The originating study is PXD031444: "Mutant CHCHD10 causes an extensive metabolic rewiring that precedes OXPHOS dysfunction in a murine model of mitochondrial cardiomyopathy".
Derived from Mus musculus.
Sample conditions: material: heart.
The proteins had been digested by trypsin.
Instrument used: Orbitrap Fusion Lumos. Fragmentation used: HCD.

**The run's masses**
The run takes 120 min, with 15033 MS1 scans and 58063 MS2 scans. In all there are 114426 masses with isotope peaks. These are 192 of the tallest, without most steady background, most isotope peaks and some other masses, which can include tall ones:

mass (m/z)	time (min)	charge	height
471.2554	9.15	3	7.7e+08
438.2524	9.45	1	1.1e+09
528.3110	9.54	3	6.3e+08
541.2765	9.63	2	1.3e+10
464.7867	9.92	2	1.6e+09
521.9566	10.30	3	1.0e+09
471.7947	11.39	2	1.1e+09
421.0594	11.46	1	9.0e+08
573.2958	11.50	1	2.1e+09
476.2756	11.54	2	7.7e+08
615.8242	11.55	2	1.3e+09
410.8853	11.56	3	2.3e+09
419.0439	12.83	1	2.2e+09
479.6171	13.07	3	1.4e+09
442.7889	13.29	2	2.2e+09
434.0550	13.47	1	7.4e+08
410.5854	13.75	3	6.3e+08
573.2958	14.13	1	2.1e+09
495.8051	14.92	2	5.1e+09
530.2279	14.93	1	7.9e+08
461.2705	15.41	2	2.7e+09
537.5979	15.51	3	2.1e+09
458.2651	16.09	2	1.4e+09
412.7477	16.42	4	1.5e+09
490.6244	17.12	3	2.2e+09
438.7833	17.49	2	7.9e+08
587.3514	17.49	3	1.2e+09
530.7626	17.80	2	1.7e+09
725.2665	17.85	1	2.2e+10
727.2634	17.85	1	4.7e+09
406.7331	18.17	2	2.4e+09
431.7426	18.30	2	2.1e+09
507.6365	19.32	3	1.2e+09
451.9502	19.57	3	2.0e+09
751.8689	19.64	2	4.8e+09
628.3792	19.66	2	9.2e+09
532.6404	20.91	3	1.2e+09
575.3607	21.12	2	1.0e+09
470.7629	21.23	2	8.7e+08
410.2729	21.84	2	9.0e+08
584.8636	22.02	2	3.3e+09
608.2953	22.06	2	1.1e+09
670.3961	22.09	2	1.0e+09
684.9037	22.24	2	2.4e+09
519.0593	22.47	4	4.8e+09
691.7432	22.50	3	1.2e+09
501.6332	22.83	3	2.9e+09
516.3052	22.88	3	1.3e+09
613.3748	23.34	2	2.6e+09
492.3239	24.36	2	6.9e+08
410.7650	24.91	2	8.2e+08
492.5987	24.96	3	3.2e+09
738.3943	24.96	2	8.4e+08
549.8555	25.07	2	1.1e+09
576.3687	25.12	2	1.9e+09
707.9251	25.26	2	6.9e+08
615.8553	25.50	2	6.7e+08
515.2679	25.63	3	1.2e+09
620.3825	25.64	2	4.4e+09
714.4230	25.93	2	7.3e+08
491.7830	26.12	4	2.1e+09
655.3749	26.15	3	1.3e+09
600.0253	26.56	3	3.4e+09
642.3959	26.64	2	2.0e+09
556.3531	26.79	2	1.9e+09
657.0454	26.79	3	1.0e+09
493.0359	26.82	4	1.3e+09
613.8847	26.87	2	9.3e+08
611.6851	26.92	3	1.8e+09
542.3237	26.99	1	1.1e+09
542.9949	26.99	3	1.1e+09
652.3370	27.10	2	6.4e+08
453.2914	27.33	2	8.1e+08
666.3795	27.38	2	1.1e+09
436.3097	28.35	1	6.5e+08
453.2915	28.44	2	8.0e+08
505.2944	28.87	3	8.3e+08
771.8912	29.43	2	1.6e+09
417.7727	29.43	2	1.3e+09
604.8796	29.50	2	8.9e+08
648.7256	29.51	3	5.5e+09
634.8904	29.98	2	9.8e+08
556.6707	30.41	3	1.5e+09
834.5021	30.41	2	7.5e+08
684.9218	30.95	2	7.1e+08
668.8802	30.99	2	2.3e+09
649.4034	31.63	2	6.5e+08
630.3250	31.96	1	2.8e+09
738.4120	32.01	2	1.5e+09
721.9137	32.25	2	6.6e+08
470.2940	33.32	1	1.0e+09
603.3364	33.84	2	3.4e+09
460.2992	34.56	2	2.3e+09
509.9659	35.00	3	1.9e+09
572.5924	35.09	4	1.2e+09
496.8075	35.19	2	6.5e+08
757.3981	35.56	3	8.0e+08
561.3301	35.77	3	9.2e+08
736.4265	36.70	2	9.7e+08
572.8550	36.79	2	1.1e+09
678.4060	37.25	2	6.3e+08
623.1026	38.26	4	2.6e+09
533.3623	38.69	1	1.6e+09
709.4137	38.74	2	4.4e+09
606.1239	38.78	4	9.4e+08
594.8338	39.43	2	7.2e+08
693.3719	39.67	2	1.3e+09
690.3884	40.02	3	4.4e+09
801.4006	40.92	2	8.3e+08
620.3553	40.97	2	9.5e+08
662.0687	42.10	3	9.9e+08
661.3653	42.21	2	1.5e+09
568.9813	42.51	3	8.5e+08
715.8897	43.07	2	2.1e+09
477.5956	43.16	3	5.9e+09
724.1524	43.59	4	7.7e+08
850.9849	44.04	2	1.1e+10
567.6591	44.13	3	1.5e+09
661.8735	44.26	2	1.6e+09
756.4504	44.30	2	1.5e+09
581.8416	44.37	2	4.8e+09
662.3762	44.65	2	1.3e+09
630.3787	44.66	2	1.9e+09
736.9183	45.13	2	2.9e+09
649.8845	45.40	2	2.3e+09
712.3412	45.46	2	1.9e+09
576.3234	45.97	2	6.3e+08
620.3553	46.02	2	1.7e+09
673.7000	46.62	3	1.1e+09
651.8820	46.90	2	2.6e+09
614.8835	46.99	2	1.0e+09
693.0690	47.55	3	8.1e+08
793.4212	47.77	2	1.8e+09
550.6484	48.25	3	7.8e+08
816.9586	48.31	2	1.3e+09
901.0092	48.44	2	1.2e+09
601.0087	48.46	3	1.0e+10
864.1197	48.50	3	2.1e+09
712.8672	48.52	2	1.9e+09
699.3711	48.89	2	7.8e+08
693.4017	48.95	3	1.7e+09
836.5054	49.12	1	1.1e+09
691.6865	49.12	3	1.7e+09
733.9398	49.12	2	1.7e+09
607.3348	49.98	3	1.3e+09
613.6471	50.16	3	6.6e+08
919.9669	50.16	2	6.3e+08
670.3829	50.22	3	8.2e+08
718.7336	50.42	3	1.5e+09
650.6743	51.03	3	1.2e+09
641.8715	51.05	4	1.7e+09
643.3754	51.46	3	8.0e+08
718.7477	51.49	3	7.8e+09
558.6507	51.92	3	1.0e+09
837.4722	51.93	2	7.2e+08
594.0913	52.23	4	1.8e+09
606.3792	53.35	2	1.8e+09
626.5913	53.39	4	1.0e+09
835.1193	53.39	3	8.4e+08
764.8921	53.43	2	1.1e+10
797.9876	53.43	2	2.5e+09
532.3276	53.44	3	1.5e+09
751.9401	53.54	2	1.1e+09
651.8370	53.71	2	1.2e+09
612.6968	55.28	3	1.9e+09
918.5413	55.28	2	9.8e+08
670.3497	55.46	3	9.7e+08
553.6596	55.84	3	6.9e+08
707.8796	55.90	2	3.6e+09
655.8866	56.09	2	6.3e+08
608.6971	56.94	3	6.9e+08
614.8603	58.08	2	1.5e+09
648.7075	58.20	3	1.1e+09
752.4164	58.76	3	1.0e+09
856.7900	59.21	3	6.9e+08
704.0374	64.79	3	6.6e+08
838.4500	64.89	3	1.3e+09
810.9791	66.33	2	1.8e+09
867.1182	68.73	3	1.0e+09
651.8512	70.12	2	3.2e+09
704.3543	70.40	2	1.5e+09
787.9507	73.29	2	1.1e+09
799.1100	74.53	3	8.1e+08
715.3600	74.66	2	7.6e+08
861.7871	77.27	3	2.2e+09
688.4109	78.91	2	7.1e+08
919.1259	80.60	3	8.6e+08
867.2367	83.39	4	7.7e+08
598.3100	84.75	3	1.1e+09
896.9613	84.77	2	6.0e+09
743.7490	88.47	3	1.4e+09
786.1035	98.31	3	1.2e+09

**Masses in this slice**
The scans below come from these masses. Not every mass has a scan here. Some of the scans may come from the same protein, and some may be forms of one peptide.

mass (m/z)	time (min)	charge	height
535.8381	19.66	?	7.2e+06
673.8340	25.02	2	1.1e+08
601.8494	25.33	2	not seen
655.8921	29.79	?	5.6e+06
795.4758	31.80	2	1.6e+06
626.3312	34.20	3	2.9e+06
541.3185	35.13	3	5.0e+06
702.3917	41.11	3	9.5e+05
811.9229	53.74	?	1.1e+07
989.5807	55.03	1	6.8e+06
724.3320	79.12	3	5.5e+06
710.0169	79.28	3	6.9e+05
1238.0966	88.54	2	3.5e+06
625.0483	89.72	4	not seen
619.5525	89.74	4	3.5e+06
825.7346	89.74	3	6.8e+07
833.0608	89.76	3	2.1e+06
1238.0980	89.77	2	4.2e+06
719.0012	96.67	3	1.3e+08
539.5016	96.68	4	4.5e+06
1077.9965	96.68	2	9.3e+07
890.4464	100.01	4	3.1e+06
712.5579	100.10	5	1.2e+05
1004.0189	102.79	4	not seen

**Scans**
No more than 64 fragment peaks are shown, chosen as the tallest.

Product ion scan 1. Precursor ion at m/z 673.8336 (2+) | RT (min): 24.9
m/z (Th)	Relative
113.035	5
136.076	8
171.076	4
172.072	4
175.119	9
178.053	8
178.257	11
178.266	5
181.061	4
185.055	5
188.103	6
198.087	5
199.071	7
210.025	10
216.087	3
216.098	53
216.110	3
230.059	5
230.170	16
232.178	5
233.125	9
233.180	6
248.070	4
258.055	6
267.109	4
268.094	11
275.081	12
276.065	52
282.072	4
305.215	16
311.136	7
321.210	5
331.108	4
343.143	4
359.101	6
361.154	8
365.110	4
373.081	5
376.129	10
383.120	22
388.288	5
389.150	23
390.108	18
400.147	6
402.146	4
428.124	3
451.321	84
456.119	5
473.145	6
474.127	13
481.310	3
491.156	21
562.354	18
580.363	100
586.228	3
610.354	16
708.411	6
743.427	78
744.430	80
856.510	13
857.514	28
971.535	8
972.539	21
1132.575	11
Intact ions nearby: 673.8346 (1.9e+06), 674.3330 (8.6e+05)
First choice: TNC(cam)DLYEK(tmtpro) - 99%
What each peak is: 451.321 [y1 +K(tmtpro)], 580.363 [y2 +E], 743.427 [y3 +Y], 856.510 [y4 +L], 971.535 [y5 +D], 216.098 [b2 +TN], 376.129 [b3 +C(cam)], 491.156 [b4 +D], 562.354 [y2-H2O], 198.087 [b2-H2O], 199.071 [b2-NH3], 359.101 [b3-NH3], 473.145 [b4-H2O], 474.127 [b4-NH3], 586.228 [b5-H2O], 188.103 [a2], 248.070 [C(cam)D-CO internal], 275.081 [NC(cam) internal], 276.065 [C(cam)D internal], 389.150 [C(cam)DL internal], 390.108 [NC(cam)D internal], 136.076 [immonium Y], 305.215 [whole tag]

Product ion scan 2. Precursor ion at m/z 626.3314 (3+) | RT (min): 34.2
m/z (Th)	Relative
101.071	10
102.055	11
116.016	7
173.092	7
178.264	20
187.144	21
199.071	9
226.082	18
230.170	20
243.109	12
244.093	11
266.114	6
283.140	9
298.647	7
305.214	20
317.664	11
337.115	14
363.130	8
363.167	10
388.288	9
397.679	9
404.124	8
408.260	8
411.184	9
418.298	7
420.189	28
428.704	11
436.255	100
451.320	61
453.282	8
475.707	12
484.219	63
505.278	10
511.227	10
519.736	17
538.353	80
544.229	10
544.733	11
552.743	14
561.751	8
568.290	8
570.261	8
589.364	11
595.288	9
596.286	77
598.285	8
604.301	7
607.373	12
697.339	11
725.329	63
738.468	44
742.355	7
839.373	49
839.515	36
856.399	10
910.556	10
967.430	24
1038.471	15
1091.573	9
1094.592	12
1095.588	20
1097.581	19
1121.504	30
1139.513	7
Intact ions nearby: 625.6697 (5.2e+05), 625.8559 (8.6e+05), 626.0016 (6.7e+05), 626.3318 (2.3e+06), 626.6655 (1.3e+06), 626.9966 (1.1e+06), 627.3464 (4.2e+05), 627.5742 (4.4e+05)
First choice: (tmtpro)-MC(cam)ENQATISSK(tmtpro) - 99%
What each peak is: 451.320 [y1 +K(tmtpro)], 538.353 [y2 +S], 738.468 [y4 +IS], 839.515 [y5 +T], 910.556 [y6 +A], 436.255 [b1 +(tmtpro)-M], 596.286 [b2 +C(cam)], 725.329 [b3 +E], 839.373 [b4 +N], 967.430 [b5 +Q], 1038.471 [b6 +A], 1139.513 [b7 +T], 607.373 [y3-H2O], 1121.504 [b7-H2O], 408.260 [a1], 568.290 [a2], 697.339 [a3], 173.092 [AT internal], 226.082 [EN-H2O internal], 243.109 [NQ internal], 244.093 [EN internal], 404.124 [C(cam)EN internal], 101.071 [immonium Q], 102.055 [immonium E], 305.214 [whole tag]

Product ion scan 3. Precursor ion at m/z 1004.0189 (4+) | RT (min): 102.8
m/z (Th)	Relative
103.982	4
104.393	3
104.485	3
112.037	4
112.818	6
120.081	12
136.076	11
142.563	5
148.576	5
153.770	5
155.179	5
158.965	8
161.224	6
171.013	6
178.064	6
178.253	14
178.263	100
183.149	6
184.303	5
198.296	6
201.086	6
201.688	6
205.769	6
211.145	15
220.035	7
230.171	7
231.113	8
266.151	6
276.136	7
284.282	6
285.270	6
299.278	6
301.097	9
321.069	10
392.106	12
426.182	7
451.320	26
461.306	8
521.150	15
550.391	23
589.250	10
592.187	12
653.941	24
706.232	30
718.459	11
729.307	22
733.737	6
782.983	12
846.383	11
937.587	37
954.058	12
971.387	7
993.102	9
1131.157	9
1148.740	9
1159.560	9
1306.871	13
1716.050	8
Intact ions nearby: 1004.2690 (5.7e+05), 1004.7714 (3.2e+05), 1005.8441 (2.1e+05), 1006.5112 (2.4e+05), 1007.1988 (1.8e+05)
First choice: C(cam)C(cam)AEANPPAC(cam)YGTVLAEFQPLVEEPK(tmtpro)NLVK(tmtpro) - 90%
What each peak is: 451.320 [y1 +K(tmtpro)], 550.391 [y2 +V], 1306.871 [y6], 653.941 [y6²⁺], 718.459 [y7²⁺ +E], 782.983 [y8²⁺ +E], 937.587 [y11²⁺ +PLV], 321.069 [b2 +C(cam)C(cam)], 392.106 [b3 +A], 521.150 [b4 +E], 592.187 [b5 +A], 706.232 [b6 +N], 993.102 [y12-NH3²⁺], 1131.157 [y14-NH3²⁺], 183.149 [PL-CO internal], 201.086 [AE internal], 211.145 [PL internal], 266.151 [PPA internal], 276.136 [FQ internal], 426.182 [PPAC(cam) internal], 589.250 [PPAC(cam)Y internal], 120.081 [immonium F], 136.076 [immonium Y]

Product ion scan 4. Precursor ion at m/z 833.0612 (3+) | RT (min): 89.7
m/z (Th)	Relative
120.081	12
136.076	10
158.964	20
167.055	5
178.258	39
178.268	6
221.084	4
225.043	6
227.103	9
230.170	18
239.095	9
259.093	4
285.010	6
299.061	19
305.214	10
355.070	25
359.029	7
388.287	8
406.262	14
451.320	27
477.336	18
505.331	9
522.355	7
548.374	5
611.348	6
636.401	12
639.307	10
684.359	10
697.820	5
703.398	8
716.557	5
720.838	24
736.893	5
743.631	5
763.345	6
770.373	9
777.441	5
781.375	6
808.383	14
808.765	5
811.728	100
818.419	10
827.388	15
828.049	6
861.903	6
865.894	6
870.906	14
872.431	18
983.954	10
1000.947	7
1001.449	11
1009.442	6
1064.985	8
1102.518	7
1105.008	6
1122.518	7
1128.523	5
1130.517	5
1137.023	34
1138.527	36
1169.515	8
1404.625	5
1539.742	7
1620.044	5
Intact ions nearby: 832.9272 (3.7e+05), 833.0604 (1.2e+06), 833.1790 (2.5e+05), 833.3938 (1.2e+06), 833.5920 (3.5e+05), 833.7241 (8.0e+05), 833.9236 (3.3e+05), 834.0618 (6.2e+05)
First choice: (tmtpro)-TVM(ox)DDFAQFLDTC(cam)C(cam)K(tmtpro), carrying a sodium ion in place of a proton (+21.982 Da) at an undetermined site - 90%
What each peak is: 451.320 [y1 +K(tmtpro)], 611.348 [y2 +C(cam)], 872.431 [y4 +TC(cam)], 1009.442 [y5 +D(na)], 1122.518 [y6 +L], 808.383 [y10²⁺], 865.894 [y11²⁺ +D], 406.262 [b1 +(tmtpro)-T], 505.331 [b2 +V], 703.398 [b4-CH4SO], 818.419 [b5-CH4SO], 477.336 [a2], 811.728 [p-CH4SO³⁺], 827.388 [p-NH3³⁺], 120.081 [immonium F], 305.214 [whole tag]

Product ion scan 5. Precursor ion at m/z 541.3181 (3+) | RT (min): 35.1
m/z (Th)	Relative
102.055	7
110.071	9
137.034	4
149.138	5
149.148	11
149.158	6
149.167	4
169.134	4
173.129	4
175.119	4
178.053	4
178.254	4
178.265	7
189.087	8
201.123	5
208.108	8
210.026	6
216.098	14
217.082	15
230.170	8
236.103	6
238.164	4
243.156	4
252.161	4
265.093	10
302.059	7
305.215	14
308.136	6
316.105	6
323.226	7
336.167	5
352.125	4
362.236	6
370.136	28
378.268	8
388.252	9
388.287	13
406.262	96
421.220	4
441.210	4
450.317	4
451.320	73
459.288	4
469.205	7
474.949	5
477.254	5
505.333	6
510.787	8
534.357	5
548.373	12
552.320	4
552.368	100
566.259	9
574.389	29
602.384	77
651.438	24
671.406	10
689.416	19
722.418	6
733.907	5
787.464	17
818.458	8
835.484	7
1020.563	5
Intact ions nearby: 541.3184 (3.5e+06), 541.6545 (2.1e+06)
First choice: (tmtpro)-TPVSEH(ox)VTK(tmtpro) - 90%
What each peak is: 451.320 [y1 +K(tmtpro)], 552.368 [y2 +T], 651.438 [y3 +V], 1020.563 [y6 +SEH(ox)], 510.787 [y6²⁺], 406.262 [b1 +(tmtpro)-T], 602.384 [b3 +PV], 689.416 [b4 +S], 818.458 [b5 +E], 534.357 [y2-H2O], 787.464 [y4-NH3], 671.406 [b4-H2O], 477.254 [b6-H2O²⁺], 378.268 [a1], 574.389 [a3], 173.129 [VT-CO internal], 189.087 [SE-CO internal], 201.123 [VT internal], 217.082 [SE internal], 352.125 [SEH(ox)-H2O internal], 370.136 [SEH(ox) internal], 469.205 [VSEH(ox) internal], 566.259 [PVSEH(ox) internal], 102.055 [immonium E], 110.071 [immonium H], 305.215 [whole tag]

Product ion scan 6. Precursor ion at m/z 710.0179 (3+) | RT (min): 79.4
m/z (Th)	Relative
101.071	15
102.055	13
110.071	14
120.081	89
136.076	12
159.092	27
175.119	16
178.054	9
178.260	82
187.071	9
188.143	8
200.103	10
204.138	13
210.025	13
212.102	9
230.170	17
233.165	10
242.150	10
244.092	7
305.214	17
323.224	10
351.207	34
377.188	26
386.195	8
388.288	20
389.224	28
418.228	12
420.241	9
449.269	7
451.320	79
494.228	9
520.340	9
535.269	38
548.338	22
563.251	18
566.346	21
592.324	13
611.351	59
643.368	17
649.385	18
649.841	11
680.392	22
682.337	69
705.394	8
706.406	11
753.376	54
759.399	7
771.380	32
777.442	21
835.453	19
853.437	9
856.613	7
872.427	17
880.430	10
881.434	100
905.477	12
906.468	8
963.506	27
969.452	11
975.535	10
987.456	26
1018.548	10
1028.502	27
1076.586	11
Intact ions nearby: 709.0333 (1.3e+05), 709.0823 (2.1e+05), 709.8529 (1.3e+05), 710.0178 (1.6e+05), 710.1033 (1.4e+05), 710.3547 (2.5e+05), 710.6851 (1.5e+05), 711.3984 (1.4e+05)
Relative to scan 4, the neutral mass is about 369.13 Da lighter. Recurring here: scan 4's y1, y2 and y4.
First choice: (tmtpro)-DDFAQFLDTC(cam)C(cam)K(tmtpro) - 99%
What each peak is: 451.320 [y1 +K(tmtpro)], 611.351 [y2 +C(cam)], 771.380 [y3 +C(cam)], 386.195 [y3²⁺], 872.427 [y4 +T], 987.456 [y5 +D], 494.228 [y5²⁺], 420.241 [b1 +(tmtpro)-D], 535.269 [b2 +D], 682.337 [b3 +F], 753.376 [b4 +A], 881.434 [b5 +Q], 1028.502 [b6 +F], 969.452 [y5-H2O], 853.437 [a5], 200.103 [AQ internal], 101.071 [immonium Q], 120.081 [immonium F], 305.214 [whole tag]

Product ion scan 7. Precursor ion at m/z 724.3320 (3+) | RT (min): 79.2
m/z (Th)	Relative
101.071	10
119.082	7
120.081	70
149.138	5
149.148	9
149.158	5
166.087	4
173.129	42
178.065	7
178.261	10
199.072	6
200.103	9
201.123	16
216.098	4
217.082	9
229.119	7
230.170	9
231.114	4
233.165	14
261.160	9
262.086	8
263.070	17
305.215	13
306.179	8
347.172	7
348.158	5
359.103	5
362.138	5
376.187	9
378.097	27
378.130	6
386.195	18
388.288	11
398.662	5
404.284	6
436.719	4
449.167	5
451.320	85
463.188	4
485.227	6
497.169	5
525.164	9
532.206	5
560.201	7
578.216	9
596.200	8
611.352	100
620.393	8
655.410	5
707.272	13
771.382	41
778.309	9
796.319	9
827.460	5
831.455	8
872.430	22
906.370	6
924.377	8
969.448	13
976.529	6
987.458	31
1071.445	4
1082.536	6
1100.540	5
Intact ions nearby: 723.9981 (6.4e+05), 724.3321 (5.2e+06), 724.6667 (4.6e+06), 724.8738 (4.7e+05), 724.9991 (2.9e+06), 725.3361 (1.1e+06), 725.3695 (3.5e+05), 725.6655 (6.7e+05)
Relative to scan 4, this peptide measures about 326.19 Da lighter. Shared peaks include that scan's y1, y2 and y4.
First choice: TVM(ox)DDFAQFLDTC(cam)C(cam)K(tmtpro) - 99%
What each peak is: 451.320 [y1 +K(tmtpro)], 611.352 [y2 +C(cam)], 306.179 [y2²⁺], 771.382 [y3 +C(cam)], 386.195 [y3²⁺], 872.430 [y4 +T], 436.719 [y4²⁺], 987.458 [y5 +D], 1100.540 [y6 +L], 201.123 [b2 +TV], 348.158 [b3 +M(ox)], 463.188 [b4 +D], 578.216 [b5 +D], 796.319 [b7 +FA], 924.377 [b8 +Q], 1071.445 [b9 +F], 969.448 [y5-H2O], 485.227 [y5-H2O²⁺], 1082.536 [y6-H2O], 560.201 [b5-H2O], 707.272 [b6-H2O], 778.309 [b7-H2O], 906.370 [b8-H2O], 173.129 [a2], 199.072 [DT-H2O internal], 200.103 [AQ internal], 217.082 [DT internal], 229.119 [LD internal], 233.165 [FL-CO internal], 261.160 [FL internal], 262.086 [TC(cam) internal], 263.070 [M(ox)D internal], 347.172 [FAQ internal], 362.138 [VM(ox)D internal], 376.187 [FLD internal], 378.097 [M(ox)DD internal], 378.130 [DDF internal], 449.167 [DDFA internal], 525.164 [M(ox)DDF internal], 101.071 [immonium Q], 120.081 [immonium F], 305.215 [whole tag]

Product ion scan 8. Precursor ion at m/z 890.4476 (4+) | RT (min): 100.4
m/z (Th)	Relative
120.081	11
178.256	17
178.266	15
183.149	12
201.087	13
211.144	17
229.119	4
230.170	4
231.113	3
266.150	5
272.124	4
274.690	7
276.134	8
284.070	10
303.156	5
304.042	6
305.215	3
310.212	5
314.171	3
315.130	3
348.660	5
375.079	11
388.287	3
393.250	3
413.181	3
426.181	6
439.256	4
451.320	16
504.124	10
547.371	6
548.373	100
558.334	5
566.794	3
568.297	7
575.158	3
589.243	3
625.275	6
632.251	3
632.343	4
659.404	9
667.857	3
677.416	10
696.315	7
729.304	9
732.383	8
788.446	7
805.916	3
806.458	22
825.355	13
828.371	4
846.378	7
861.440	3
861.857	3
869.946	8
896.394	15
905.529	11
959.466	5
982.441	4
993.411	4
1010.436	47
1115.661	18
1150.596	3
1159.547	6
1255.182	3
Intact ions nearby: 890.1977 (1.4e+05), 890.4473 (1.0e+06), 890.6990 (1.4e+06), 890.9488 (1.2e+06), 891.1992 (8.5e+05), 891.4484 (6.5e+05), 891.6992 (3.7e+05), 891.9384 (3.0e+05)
First choice: (tmtpro)-C(cam)C(cam)AEANPPAC(cam)YGTVLAEFQPLVEEPK(tmtpro) - 90%
What each peak is: 451.320 [y1 +K(tmtpro)], 548.373 [y2 +P], 274.690 [y2²⁺], 677.416 [y3 +E], 806.458 [y4 +E], 905.529 [y5 +V], 1115.661 [y7 +PL], 558.334 [y7²⁺], 625.275 [b2 +(tmtpro)-C(cam)C(cam)], 696.315 [b3 +A], 825.355 [b4 +E], 896.394 [b5 +A], 1010.436 [b6 +N], 659.404 [y3-H2O], 788.446 [y4-H2O], 993.411 [b6-NH3], 982.441 [a6], 183.149 [PL-CO internal], 201.087 [AE internal], 211.144 [PL internal], 229.119 [VE internal], 266.150 [PPA internal], 272.124 [AEA internal], 276.134 [FQ internal], 310.212 [PLV internal], 314.171 [LAE internal], 315.130 [EAN internal], 426.181 [PPAC(cam) internal], 439.256 [PLVE internal], 568.297 [PLVEE internal], 589.243 [PPAC(cam)Y internal], 120.081 [immonium F], 305.215 [whole tag]

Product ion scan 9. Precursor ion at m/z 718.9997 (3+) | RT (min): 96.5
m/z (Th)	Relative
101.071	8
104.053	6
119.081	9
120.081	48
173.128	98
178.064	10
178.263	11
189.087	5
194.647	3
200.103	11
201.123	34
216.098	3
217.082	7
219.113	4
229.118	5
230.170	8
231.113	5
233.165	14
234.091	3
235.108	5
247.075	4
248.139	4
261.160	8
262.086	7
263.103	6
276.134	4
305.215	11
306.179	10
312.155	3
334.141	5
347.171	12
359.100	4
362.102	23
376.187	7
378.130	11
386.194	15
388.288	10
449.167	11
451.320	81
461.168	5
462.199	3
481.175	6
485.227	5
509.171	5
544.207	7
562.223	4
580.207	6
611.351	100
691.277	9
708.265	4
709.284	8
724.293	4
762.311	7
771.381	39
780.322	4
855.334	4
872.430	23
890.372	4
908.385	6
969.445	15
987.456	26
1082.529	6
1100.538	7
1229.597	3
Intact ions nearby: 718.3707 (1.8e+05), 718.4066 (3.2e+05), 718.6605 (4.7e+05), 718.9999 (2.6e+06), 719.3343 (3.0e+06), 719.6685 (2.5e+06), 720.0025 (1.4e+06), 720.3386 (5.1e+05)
Against scan 7, this peptide measures about 16.00 Da lighter. The peaks in common include that scan's y1, y2, y2²⁺, y3, y3²⁺, y4, y5 and y6. Shifted by that mass: scan 7's b5 to 562.223, b7 to 780.322, b8 to 908.385.
First choice: TVMDDFAQFLDTC(cam)C(cam)K(tmtpro) - 99%
What each peak is: 451.320 [y1 +K(tmtpro)], 611.351 [y2 +C(cam)], 306.179 [y2²⁺], 771.381 [y3 +C(cam)], 386.194 [y3²⁺], 872.430 [y4 +T], 987.456 [y5 +D], 1100.538 [y6 +L], 201.123 [b2 +TV], 562.223 [b5 +MDD], 709.284 [b6 +F], 780.322 [b7 +A], 908.385 [b8 +Q], 969.445 [y5-H2O], 485.227 [y5-H2O²⁺], 1082.529 [y6-H2O], 1229.597 [y7-H2O], 544.207 [b5-H2O], 691.277 [b6-H2O], 762.311 [b7-H2O], 890.372 [b8-H2O], 173.128 [a2], 189.087 [DT-CO internal], 200.103 [AQ internal], 217.082 [DT internal], 219.113 [FA internal], 229.118 [LD internal], 233.165 [FL-CO internal], 234.091 [TC(cam)-CO internal], 235.108 [DF-CO internal], 247.075 [MD internal], 248.139 [QF-CO internal], 261.160 [FL internal], 262.086 [TC(cam) internal], 263.103 [DF internal], 276.134 [QF internal], 334.141 [DFA internal], 347.171 [FAQ internal], 362.102 [MDD internal], 376.187 [FLD internal], 378.130 [DDF internal], 449.167 [DDFA internal], 461.168 [VMDD internal], 462.199 [DFAQ internal], 509.171 [MDDF internal], 101.071 [immonium Q], 104.053 [immonium M], 120.081 [immonium F], 305.215 [whole tag]

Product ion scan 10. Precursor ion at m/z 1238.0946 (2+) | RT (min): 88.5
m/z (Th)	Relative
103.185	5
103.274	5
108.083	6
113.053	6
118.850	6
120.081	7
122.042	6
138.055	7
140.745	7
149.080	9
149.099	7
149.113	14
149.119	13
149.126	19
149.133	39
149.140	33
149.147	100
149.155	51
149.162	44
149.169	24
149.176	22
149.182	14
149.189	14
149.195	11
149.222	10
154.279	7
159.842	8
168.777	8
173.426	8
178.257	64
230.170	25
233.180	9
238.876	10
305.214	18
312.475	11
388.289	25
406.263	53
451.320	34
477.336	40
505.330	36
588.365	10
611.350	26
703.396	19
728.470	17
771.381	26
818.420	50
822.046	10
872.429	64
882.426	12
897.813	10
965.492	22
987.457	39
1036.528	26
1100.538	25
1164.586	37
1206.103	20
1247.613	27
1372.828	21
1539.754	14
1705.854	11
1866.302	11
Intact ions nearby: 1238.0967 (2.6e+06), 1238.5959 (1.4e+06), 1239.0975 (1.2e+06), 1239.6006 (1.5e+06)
Compared with scan 7, the neutral mass is about 304.20 Da heavier. The peaks in common include that scan's y1, y2, y3, y4 and y5. Moved by the same mass: that scan's b2 to 505.330, b5 to 882.426.
First choice: (tmtpro)-TVM(ox)DDFAQFLDTC(cam)C(cam)K(tmtpro) - 99%
What each peak is: 451.320 [y1 +K(tmtpro)], 611.350 [y2 +C(cam)], 771.381 [y3 +C(cam)], 872.429 [y4 +T], 987.457 [y5 +D], 1247.613 [y7 +FL], 406.263 [b1 +(tmtpro)-T], 505.330 [b2 +V], 882.426 [b5 +M(ox)DD], 588.365 [b3-CH4SO], 703.396 [b4-CH4SO], 818.420 [b5-CH4SO], 965.492 [b6-CH4SO], 1036.528 [b7-CH4SO], 1164.586 [b8-CH4SO], 477.336 [a2], 1206.103 [p-CH4SO²⁺], 120.081 [immonium F], 305.214 [whole tag]

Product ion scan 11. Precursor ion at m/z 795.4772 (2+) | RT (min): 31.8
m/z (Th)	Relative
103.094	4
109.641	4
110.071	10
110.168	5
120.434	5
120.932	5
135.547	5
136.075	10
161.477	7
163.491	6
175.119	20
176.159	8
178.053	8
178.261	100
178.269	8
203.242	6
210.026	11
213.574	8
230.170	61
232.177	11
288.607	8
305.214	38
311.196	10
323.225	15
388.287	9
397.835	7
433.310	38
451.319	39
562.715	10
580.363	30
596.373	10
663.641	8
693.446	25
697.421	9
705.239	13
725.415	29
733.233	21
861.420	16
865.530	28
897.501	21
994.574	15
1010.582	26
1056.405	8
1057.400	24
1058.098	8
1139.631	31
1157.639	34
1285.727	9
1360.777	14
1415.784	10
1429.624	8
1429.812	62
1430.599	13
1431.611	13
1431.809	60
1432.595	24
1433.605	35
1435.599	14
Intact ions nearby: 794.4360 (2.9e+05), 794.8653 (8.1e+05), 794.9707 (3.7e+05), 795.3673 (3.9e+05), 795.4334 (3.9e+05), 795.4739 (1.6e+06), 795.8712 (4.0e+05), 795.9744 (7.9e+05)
First choice: K(tmtpro)YEATLEK(tmtpro) - 70%; else (tmtpro)-KYEATLEK(tmtpro) - 20%
What each peak is under the best match: 451.319 [y1 +K(tmtpro)], 580.363 [y2 +E], 693.446 [y3 +L], 865.530 [y5 +AT], 994.574 [y6 +E], 1157.639 [y7 +Y], 596.373 [b2 +K(tmtpro)Y], 725.415 [b3 +E], 897.501 [b5 +AT], 1010.582 [b6 +L], 1139.631 [b7 +E], 433.310 [y1-H2O], 697.421 [a3], 136.075 [immonium Y], 305.214 [whole tag]

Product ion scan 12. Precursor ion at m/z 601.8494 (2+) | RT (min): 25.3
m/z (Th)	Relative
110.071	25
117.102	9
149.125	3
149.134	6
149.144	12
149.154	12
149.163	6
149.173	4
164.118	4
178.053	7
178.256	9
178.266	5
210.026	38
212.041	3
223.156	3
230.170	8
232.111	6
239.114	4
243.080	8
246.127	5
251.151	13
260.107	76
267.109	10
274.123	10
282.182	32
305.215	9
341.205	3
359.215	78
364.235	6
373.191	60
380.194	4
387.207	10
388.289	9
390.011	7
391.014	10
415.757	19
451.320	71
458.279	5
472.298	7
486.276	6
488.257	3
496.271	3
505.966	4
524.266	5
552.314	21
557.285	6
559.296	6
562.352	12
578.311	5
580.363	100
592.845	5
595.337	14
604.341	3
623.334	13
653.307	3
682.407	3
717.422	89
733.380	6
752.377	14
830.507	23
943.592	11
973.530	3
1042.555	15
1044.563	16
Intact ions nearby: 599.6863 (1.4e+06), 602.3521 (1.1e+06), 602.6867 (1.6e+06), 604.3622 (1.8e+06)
First choice: VC(cam)LLHEK(tmtpro) - 99%
What each peak is: 451.320 [y1 +K(tmtpro)], 580.363 [y2 +E], 717.422 [y3 +H], 830.507 [y4 +L], 415.757 [y4²⁺], 943.592 [y5 +L], 472.298 [y5²⁺], 552.314 [y6²⁺ +C(cam)], 260.107 [b2 +VC(cam)], 373.191 [b3 +L], 486.276 [b4 +L], 623.334 [b5 +H], 752.377 [b6 +E], 562.352 [y2-H2O], 232.111 [a2], 458.279 [a4], 595.337 [a5], 592.845 [p-H2O²⁺], 223.156 [LH-CO internal], 239.114 [HE-CO internal], 246.127 [C(cam)L-CO internal], 251.151 [LH internal], 267.109 [HE internal], 274.123 [C(cam)L internal], 364.235 [LLH internal], 380.194 [LHE internal], 387.207 [C(cam)LL internal], 524.266 [C(cam)LLH internal], 110.071 [immonium H], 305.215 [whole tag]

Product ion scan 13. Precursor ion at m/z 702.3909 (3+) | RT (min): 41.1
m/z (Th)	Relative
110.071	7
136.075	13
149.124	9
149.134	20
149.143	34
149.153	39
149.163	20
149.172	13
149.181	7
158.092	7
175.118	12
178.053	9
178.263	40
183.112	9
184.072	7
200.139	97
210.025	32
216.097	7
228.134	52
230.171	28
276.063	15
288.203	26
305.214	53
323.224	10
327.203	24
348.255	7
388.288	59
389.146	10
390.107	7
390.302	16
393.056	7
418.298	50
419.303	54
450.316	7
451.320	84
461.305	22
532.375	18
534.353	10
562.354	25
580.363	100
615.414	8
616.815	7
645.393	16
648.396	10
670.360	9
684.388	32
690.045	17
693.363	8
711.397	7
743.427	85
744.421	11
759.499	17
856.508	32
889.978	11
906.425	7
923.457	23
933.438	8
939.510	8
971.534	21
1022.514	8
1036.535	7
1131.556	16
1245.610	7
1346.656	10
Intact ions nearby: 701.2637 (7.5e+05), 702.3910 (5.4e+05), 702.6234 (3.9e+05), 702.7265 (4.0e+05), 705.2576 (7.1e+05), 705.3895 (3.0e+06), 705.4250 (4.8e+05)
Relative to scan 1, this peptide measures about 758.50 Da heavier. Recurring here: scan 1's y1, y2, y3, y4 and y5.
First choice: NLVK(tmtpro)TNC(cam)DLYEK(tmtpro) - 99%
What each peak is: 451.320 [y1 +K(tmtpro)], 580.363 [y2 +E], 743.427 [y3 +Y], 856.508 [y4 +L], 971.534 [y5 +D], 1131.556 [y6 +C(cam)], 1245.610 [y7 +N], 1346.656 [y8 +T], 889.978 [y9²⁺ +K(tmtpro)], 939.510 [y10²⁺ +V], 228.134 [b2 +NL], 327.203 [b3 +V], 759.499 [b4 +K(tmtpro)], 562.354 [y2-H2O], 616.815 [b8-NH3²⁺], 200.139 [a2], 216.097 [TN internal], 276.063 [C(cam)D internal], 389.146 [C(cam)DL internal], 390.107 [NC(cam)D internal], 532.375 [VK(tmtpro) internal], 534.353 [K(tmtpro)T internal], 648.396 [K(tmtpro)TN internal], 136.075 [immonium Y], 305.214 [whole tag]

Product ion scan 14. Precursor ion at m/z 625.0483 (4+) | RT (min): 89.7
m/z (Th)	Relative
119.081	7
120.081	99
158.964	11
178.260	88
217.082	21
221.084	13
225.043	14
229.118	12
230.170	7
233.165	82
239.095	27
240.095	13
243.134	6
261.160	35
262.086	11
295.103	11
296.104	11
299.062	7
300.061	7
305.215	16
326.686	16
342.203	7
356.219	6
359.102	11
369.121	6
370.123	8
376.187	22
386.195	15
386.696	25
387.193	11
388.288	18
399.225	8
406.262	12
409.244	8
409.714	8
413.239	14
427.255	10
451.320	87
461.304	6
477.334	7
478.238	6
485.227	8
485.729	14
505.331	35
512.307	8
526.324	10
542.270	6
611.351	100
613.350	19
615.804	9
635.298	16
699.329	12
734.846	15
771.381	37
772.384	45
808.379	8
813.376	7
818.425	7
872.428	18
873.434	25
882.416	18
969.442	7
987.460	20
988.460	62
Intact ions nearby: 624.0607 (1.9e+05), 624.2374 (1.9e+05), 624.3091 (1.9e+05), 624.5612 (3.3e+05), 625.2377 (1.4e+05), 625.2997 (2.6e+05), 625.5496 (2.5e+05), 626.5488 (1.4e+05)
Same neutral mass as scan 4, in a different charge state and at about the same time. Recurring here: that scan's b1, b2, y1, y2, y4 and y10²⁺.
First choice: (tmtpro)-TVM(ox)DDFAQFLDTC(cam)C(cam)K(tmtpro) plus a sodium ion in place of a proton (+21.982 Da), site not determined - 90%
What each peak is: 451.320 [y1 +K(tmtpro)], 611.351 [y2 +C(cam)], 771.381 [y3 +C(cam)], 386.195 [y3²⁺], 872.428 [y4 +T], 635.298 [y7²⁺ +FLD(na)], 699.329 [y8²⁺ +Q], 734.846 [y9²⁺ +A], 808.379 [y10²⁺ +F], 406.262 [b1 +(tmtpro)-T], 505.331 [b2 +V], 882.416 [b5 +M(ox)DD], 818.425 [b5-CH4SO], 477.334 [a2], 120.081 [immonium F], 305.215 [whole tag]

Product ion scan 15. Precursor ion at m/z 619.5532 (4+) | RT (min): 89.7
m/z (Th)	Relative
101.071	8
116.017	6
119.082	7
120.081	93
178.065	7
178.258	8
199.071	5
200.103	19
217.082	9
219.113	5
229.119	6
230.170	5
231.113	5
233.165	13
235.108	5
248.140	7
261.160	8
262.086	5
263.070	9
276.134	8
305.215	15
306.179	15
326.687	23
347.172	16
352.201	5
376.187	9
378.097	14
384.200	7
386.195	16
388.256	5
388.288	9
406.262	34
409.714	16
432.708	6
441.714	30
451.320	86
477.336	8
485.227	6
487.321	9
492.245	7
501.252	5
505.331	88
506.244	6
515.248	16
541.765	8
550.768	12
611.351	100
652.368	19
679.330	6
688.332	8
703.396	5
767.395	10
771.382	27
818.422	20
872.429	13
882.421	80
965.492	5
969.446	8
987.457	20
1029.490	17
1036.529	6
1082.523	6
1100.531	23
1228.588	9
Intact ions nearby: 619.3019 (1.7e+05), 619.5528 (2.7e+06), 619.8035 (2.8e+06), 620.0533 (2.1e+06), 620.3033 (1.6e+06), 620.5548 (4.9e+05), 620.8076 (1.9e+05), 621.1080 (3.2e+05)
Same neutral mass as scan 10, at another charge. The peaks in common include that scan's b1, b2, b5, y1, y2, y3, y4 and y5.
First choice: (tmtpro)-TVM(ox)DDFAQFLDTC(cam)C(cam)K(tmtpro) - 99%
What each peak is: 451.320 [y1 +K(tmtpro)], 611.351 [y2 +C(cam)], 306.179 [y2²⁺], 771.382 [y3 +C(cam)], 386.195 [y3²⁺], 872.429 [y4 +T], 987.457 [y5 +D], 688.332 [y8²⁺ +QFL], 406.262 [b1 +(tmtpro)-T], 505.331 [b2 +V], 652.368 [b3 +M(ox)], 767.395 [b4 +D], 882.421 [b5 +D], 1029.490 [b6 +F], 1100.531 [b7 +A], 1228.588 [b8 +Q], 969.446 [y5-H2O], 485.227 [y5-H2O²⁺], 541.765 [y6-H2O²⁺], 679.330 [y8-H2O²⁺], 487.321 [b2-H2O], 703.396 [b4-CH4SO], 818.422 [b5-CH4SO], 965.492 [b6-CH4SO], 1036.529 [b7-CH4SO], 1082.523 [b7-H2O], 477.336 [a2], 199.071 [DT-H2O internal], 200.103 [AQ internal], 217.082 [DT internal], 219.113 [FA internal], 229.119 [LD internal], 233.165 [FL-CO internal], 248.140 [QF-CO internal], 261.160 [FL internal], 262.086 [TC(cam) internal], 263.070 [M(ox)D internal], 276.134 [QF internal], 347.172 [FAQ internal], 376.187 [FLD internal], 378.097 [M(ox)DD internal], 101.071 [immonium Q], 120.081 [immonium F], 305.215 [whole tag]

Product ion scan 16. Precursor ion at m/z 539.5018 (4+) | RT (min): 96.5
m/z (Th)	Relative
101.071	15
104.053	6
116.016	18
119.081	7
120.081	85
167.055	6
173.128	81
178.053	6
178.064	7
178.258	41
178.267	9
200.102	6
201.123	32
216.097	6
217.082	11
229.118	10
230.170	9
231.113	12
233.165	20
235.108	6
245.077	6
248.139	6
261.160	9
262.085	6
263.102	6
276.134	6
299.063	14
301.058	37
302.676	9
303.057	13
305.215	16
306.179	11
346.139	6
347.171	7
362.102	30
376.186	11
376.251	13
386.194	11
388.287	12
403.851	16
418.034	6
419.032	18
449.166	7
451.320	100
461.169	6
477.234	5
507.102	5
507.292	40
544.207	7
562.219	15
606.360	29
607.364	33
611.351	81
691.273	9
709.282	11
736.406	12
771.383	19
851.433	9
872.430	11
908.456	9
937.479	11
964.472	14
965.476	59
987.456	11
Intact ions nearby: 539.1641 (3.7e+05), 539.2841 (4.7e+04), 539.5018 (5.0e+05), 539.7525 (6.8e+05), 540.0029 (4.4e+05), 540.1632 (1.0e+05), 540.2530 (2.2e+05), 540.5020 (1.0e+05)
The same neutral mass as scan 9, at another charge and at about the same time. Shared peaks include that scan's b6, y1, y2, y2²⁺, y3, y3²⁺, y4 and y5.
First choice: TVMDDFAQFLDTC(cam)C(cam)K(tmtpro) - 99%
What each peak is: 451.320 [y1 +K(tmtpro)], 611.351 [y2 +C(cam)], 306.179 [y2²⁺], 771.383 [y3 +C(cam)], 386.194 [y3²⁺], 872.430 [y4 +T], 987.456 [y5 +D], 201.123 [b2 +TV], 562.219 [b5 +MDD], 709.282 [b6 +F], 544.207 [b5-H2O], 691.273 [b6-H2O], 173.128 [a2], 200.102 [AQ internal], 217.082 [DT internal], 229.118 [LD internal], 233.165 [FL-CO internal], 235.108 [DF-CO internal], 248.139 [QF-CO internal], 261.160 [FL internal], 262.085 [TC(cam) internal], 263.102 [DF internal], 276.134 [QF internal], 347.171 [FAQ internal], 362.102 [MDD internal], 376.186 [FLD internal], 449.166 [DDFA internal], 461.169 [VMDD internal], 477.234 [FLDT internal], 101.071 [immonium Q], 104.053 [immonium M], 120.081 [immonium F], 305.215 [whole tag]

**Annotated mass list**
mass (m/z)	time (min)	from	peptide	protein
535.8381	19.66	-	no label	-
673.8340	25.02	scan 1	TNC(cam)DLYEK(tmtpro)	Alb
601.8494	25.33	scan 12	VC(cam)LLHEK(tmtpro)	Alb
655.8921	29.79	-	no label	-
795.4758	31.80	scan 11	K(tmtpro)YEATLEK(tmtpro) (site uncertain)	Alb
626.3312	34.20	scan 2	(tmtpro)-MC(cam)ENQATISSK(tmtpro)	Alb
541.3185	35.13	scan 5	(tmtpro)-TPVSEH(ox)VTK(tmtpro)	Alb
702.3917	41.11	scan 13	NLVK(tmtpro)TNC(cam)DLYEK(tmtpro)	Alb
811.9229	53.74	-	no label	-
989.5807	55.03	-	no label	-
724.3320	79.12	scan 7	TVM(ox)DDFAQFLDTC(cam)C(cam)K(tmtpro)	Alb
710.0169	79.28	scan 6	(tmtpro)-DDFAQFLDTC(cam)C(cam)K(tmtpro)	Alb
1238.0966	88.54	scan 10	(tmtpro)-TVM(ox)DDFAQFLDTC(cam)C(cam)K(tmtpro)	Alb
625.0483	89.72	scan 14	(tmtpro)-TVM(ox)DDFAQFLDTC(cam)C(cam)K(tmtpro) with a sodium ion in place of a proton (+21.982 Da); the site is not settled	Alb
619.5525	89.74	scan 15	(tmtpro)-TVM(ox)DDFAQFLDTC(cam)C(cam)K(tmtpro)	Alb
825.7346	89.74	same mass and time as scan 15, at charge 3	(tmtpro)-TVM(ox)DDFAQFLDTC(cam)C(cam)K(tmtpro)	Alb
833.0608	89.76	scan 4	(tmtpro)-TVM(ox)DDFAQFLDTC(cam)C(cam)K(tmtpro) and a sodium ion in place of a proton (+21.982 Da), position not fixed by the fragments	Alb
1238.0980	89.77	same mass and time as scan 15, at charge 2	(tmtpro)-TVM(ox)DDFAQFLDTC(cam)C(cam)K(tmtpro)	Alb
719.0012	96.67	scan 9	TVMDDFAQFLDTC(cam)C(cam)K(tmtpro)	Alb
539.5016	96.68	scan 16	TVMDDFAQFLDTC(cam)C(cam)K(tmtpro)	Alb
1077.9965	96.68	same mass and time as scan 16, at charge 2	TVMDDFAQFLDTC(cam)C(cam)K(tmtpro)	Alb
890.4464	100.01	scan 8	(tmtpro)-C(cam)C(cam)AEANPPAC(cam)YGTVLAEFQPLVEEPK(tmtpro)	Alb
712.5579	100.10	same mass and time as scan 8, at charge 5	(tmtpro)-C(cam)C(cam)AEANPPAC(cam)YGTVLAEFQPLVEEPK(tmtpro)	Alb
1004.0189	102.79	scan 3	C(cam)C(cam)AEANPPAC(cam)YGTVLAEFQPLVEEPK(tmtpro)NLVK(tmtpro)	Alb

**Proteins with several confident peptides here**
- Scans 1, 2, 3, 4, 5, 6, 7, 8, 9, 10, 11, 12, 13, 14, 15 and 16: 10 peptides of Albumin (Alb, P07724). These scans cover residues 288-298, 376-421, 484-499 and 570-584 of its 608 residues.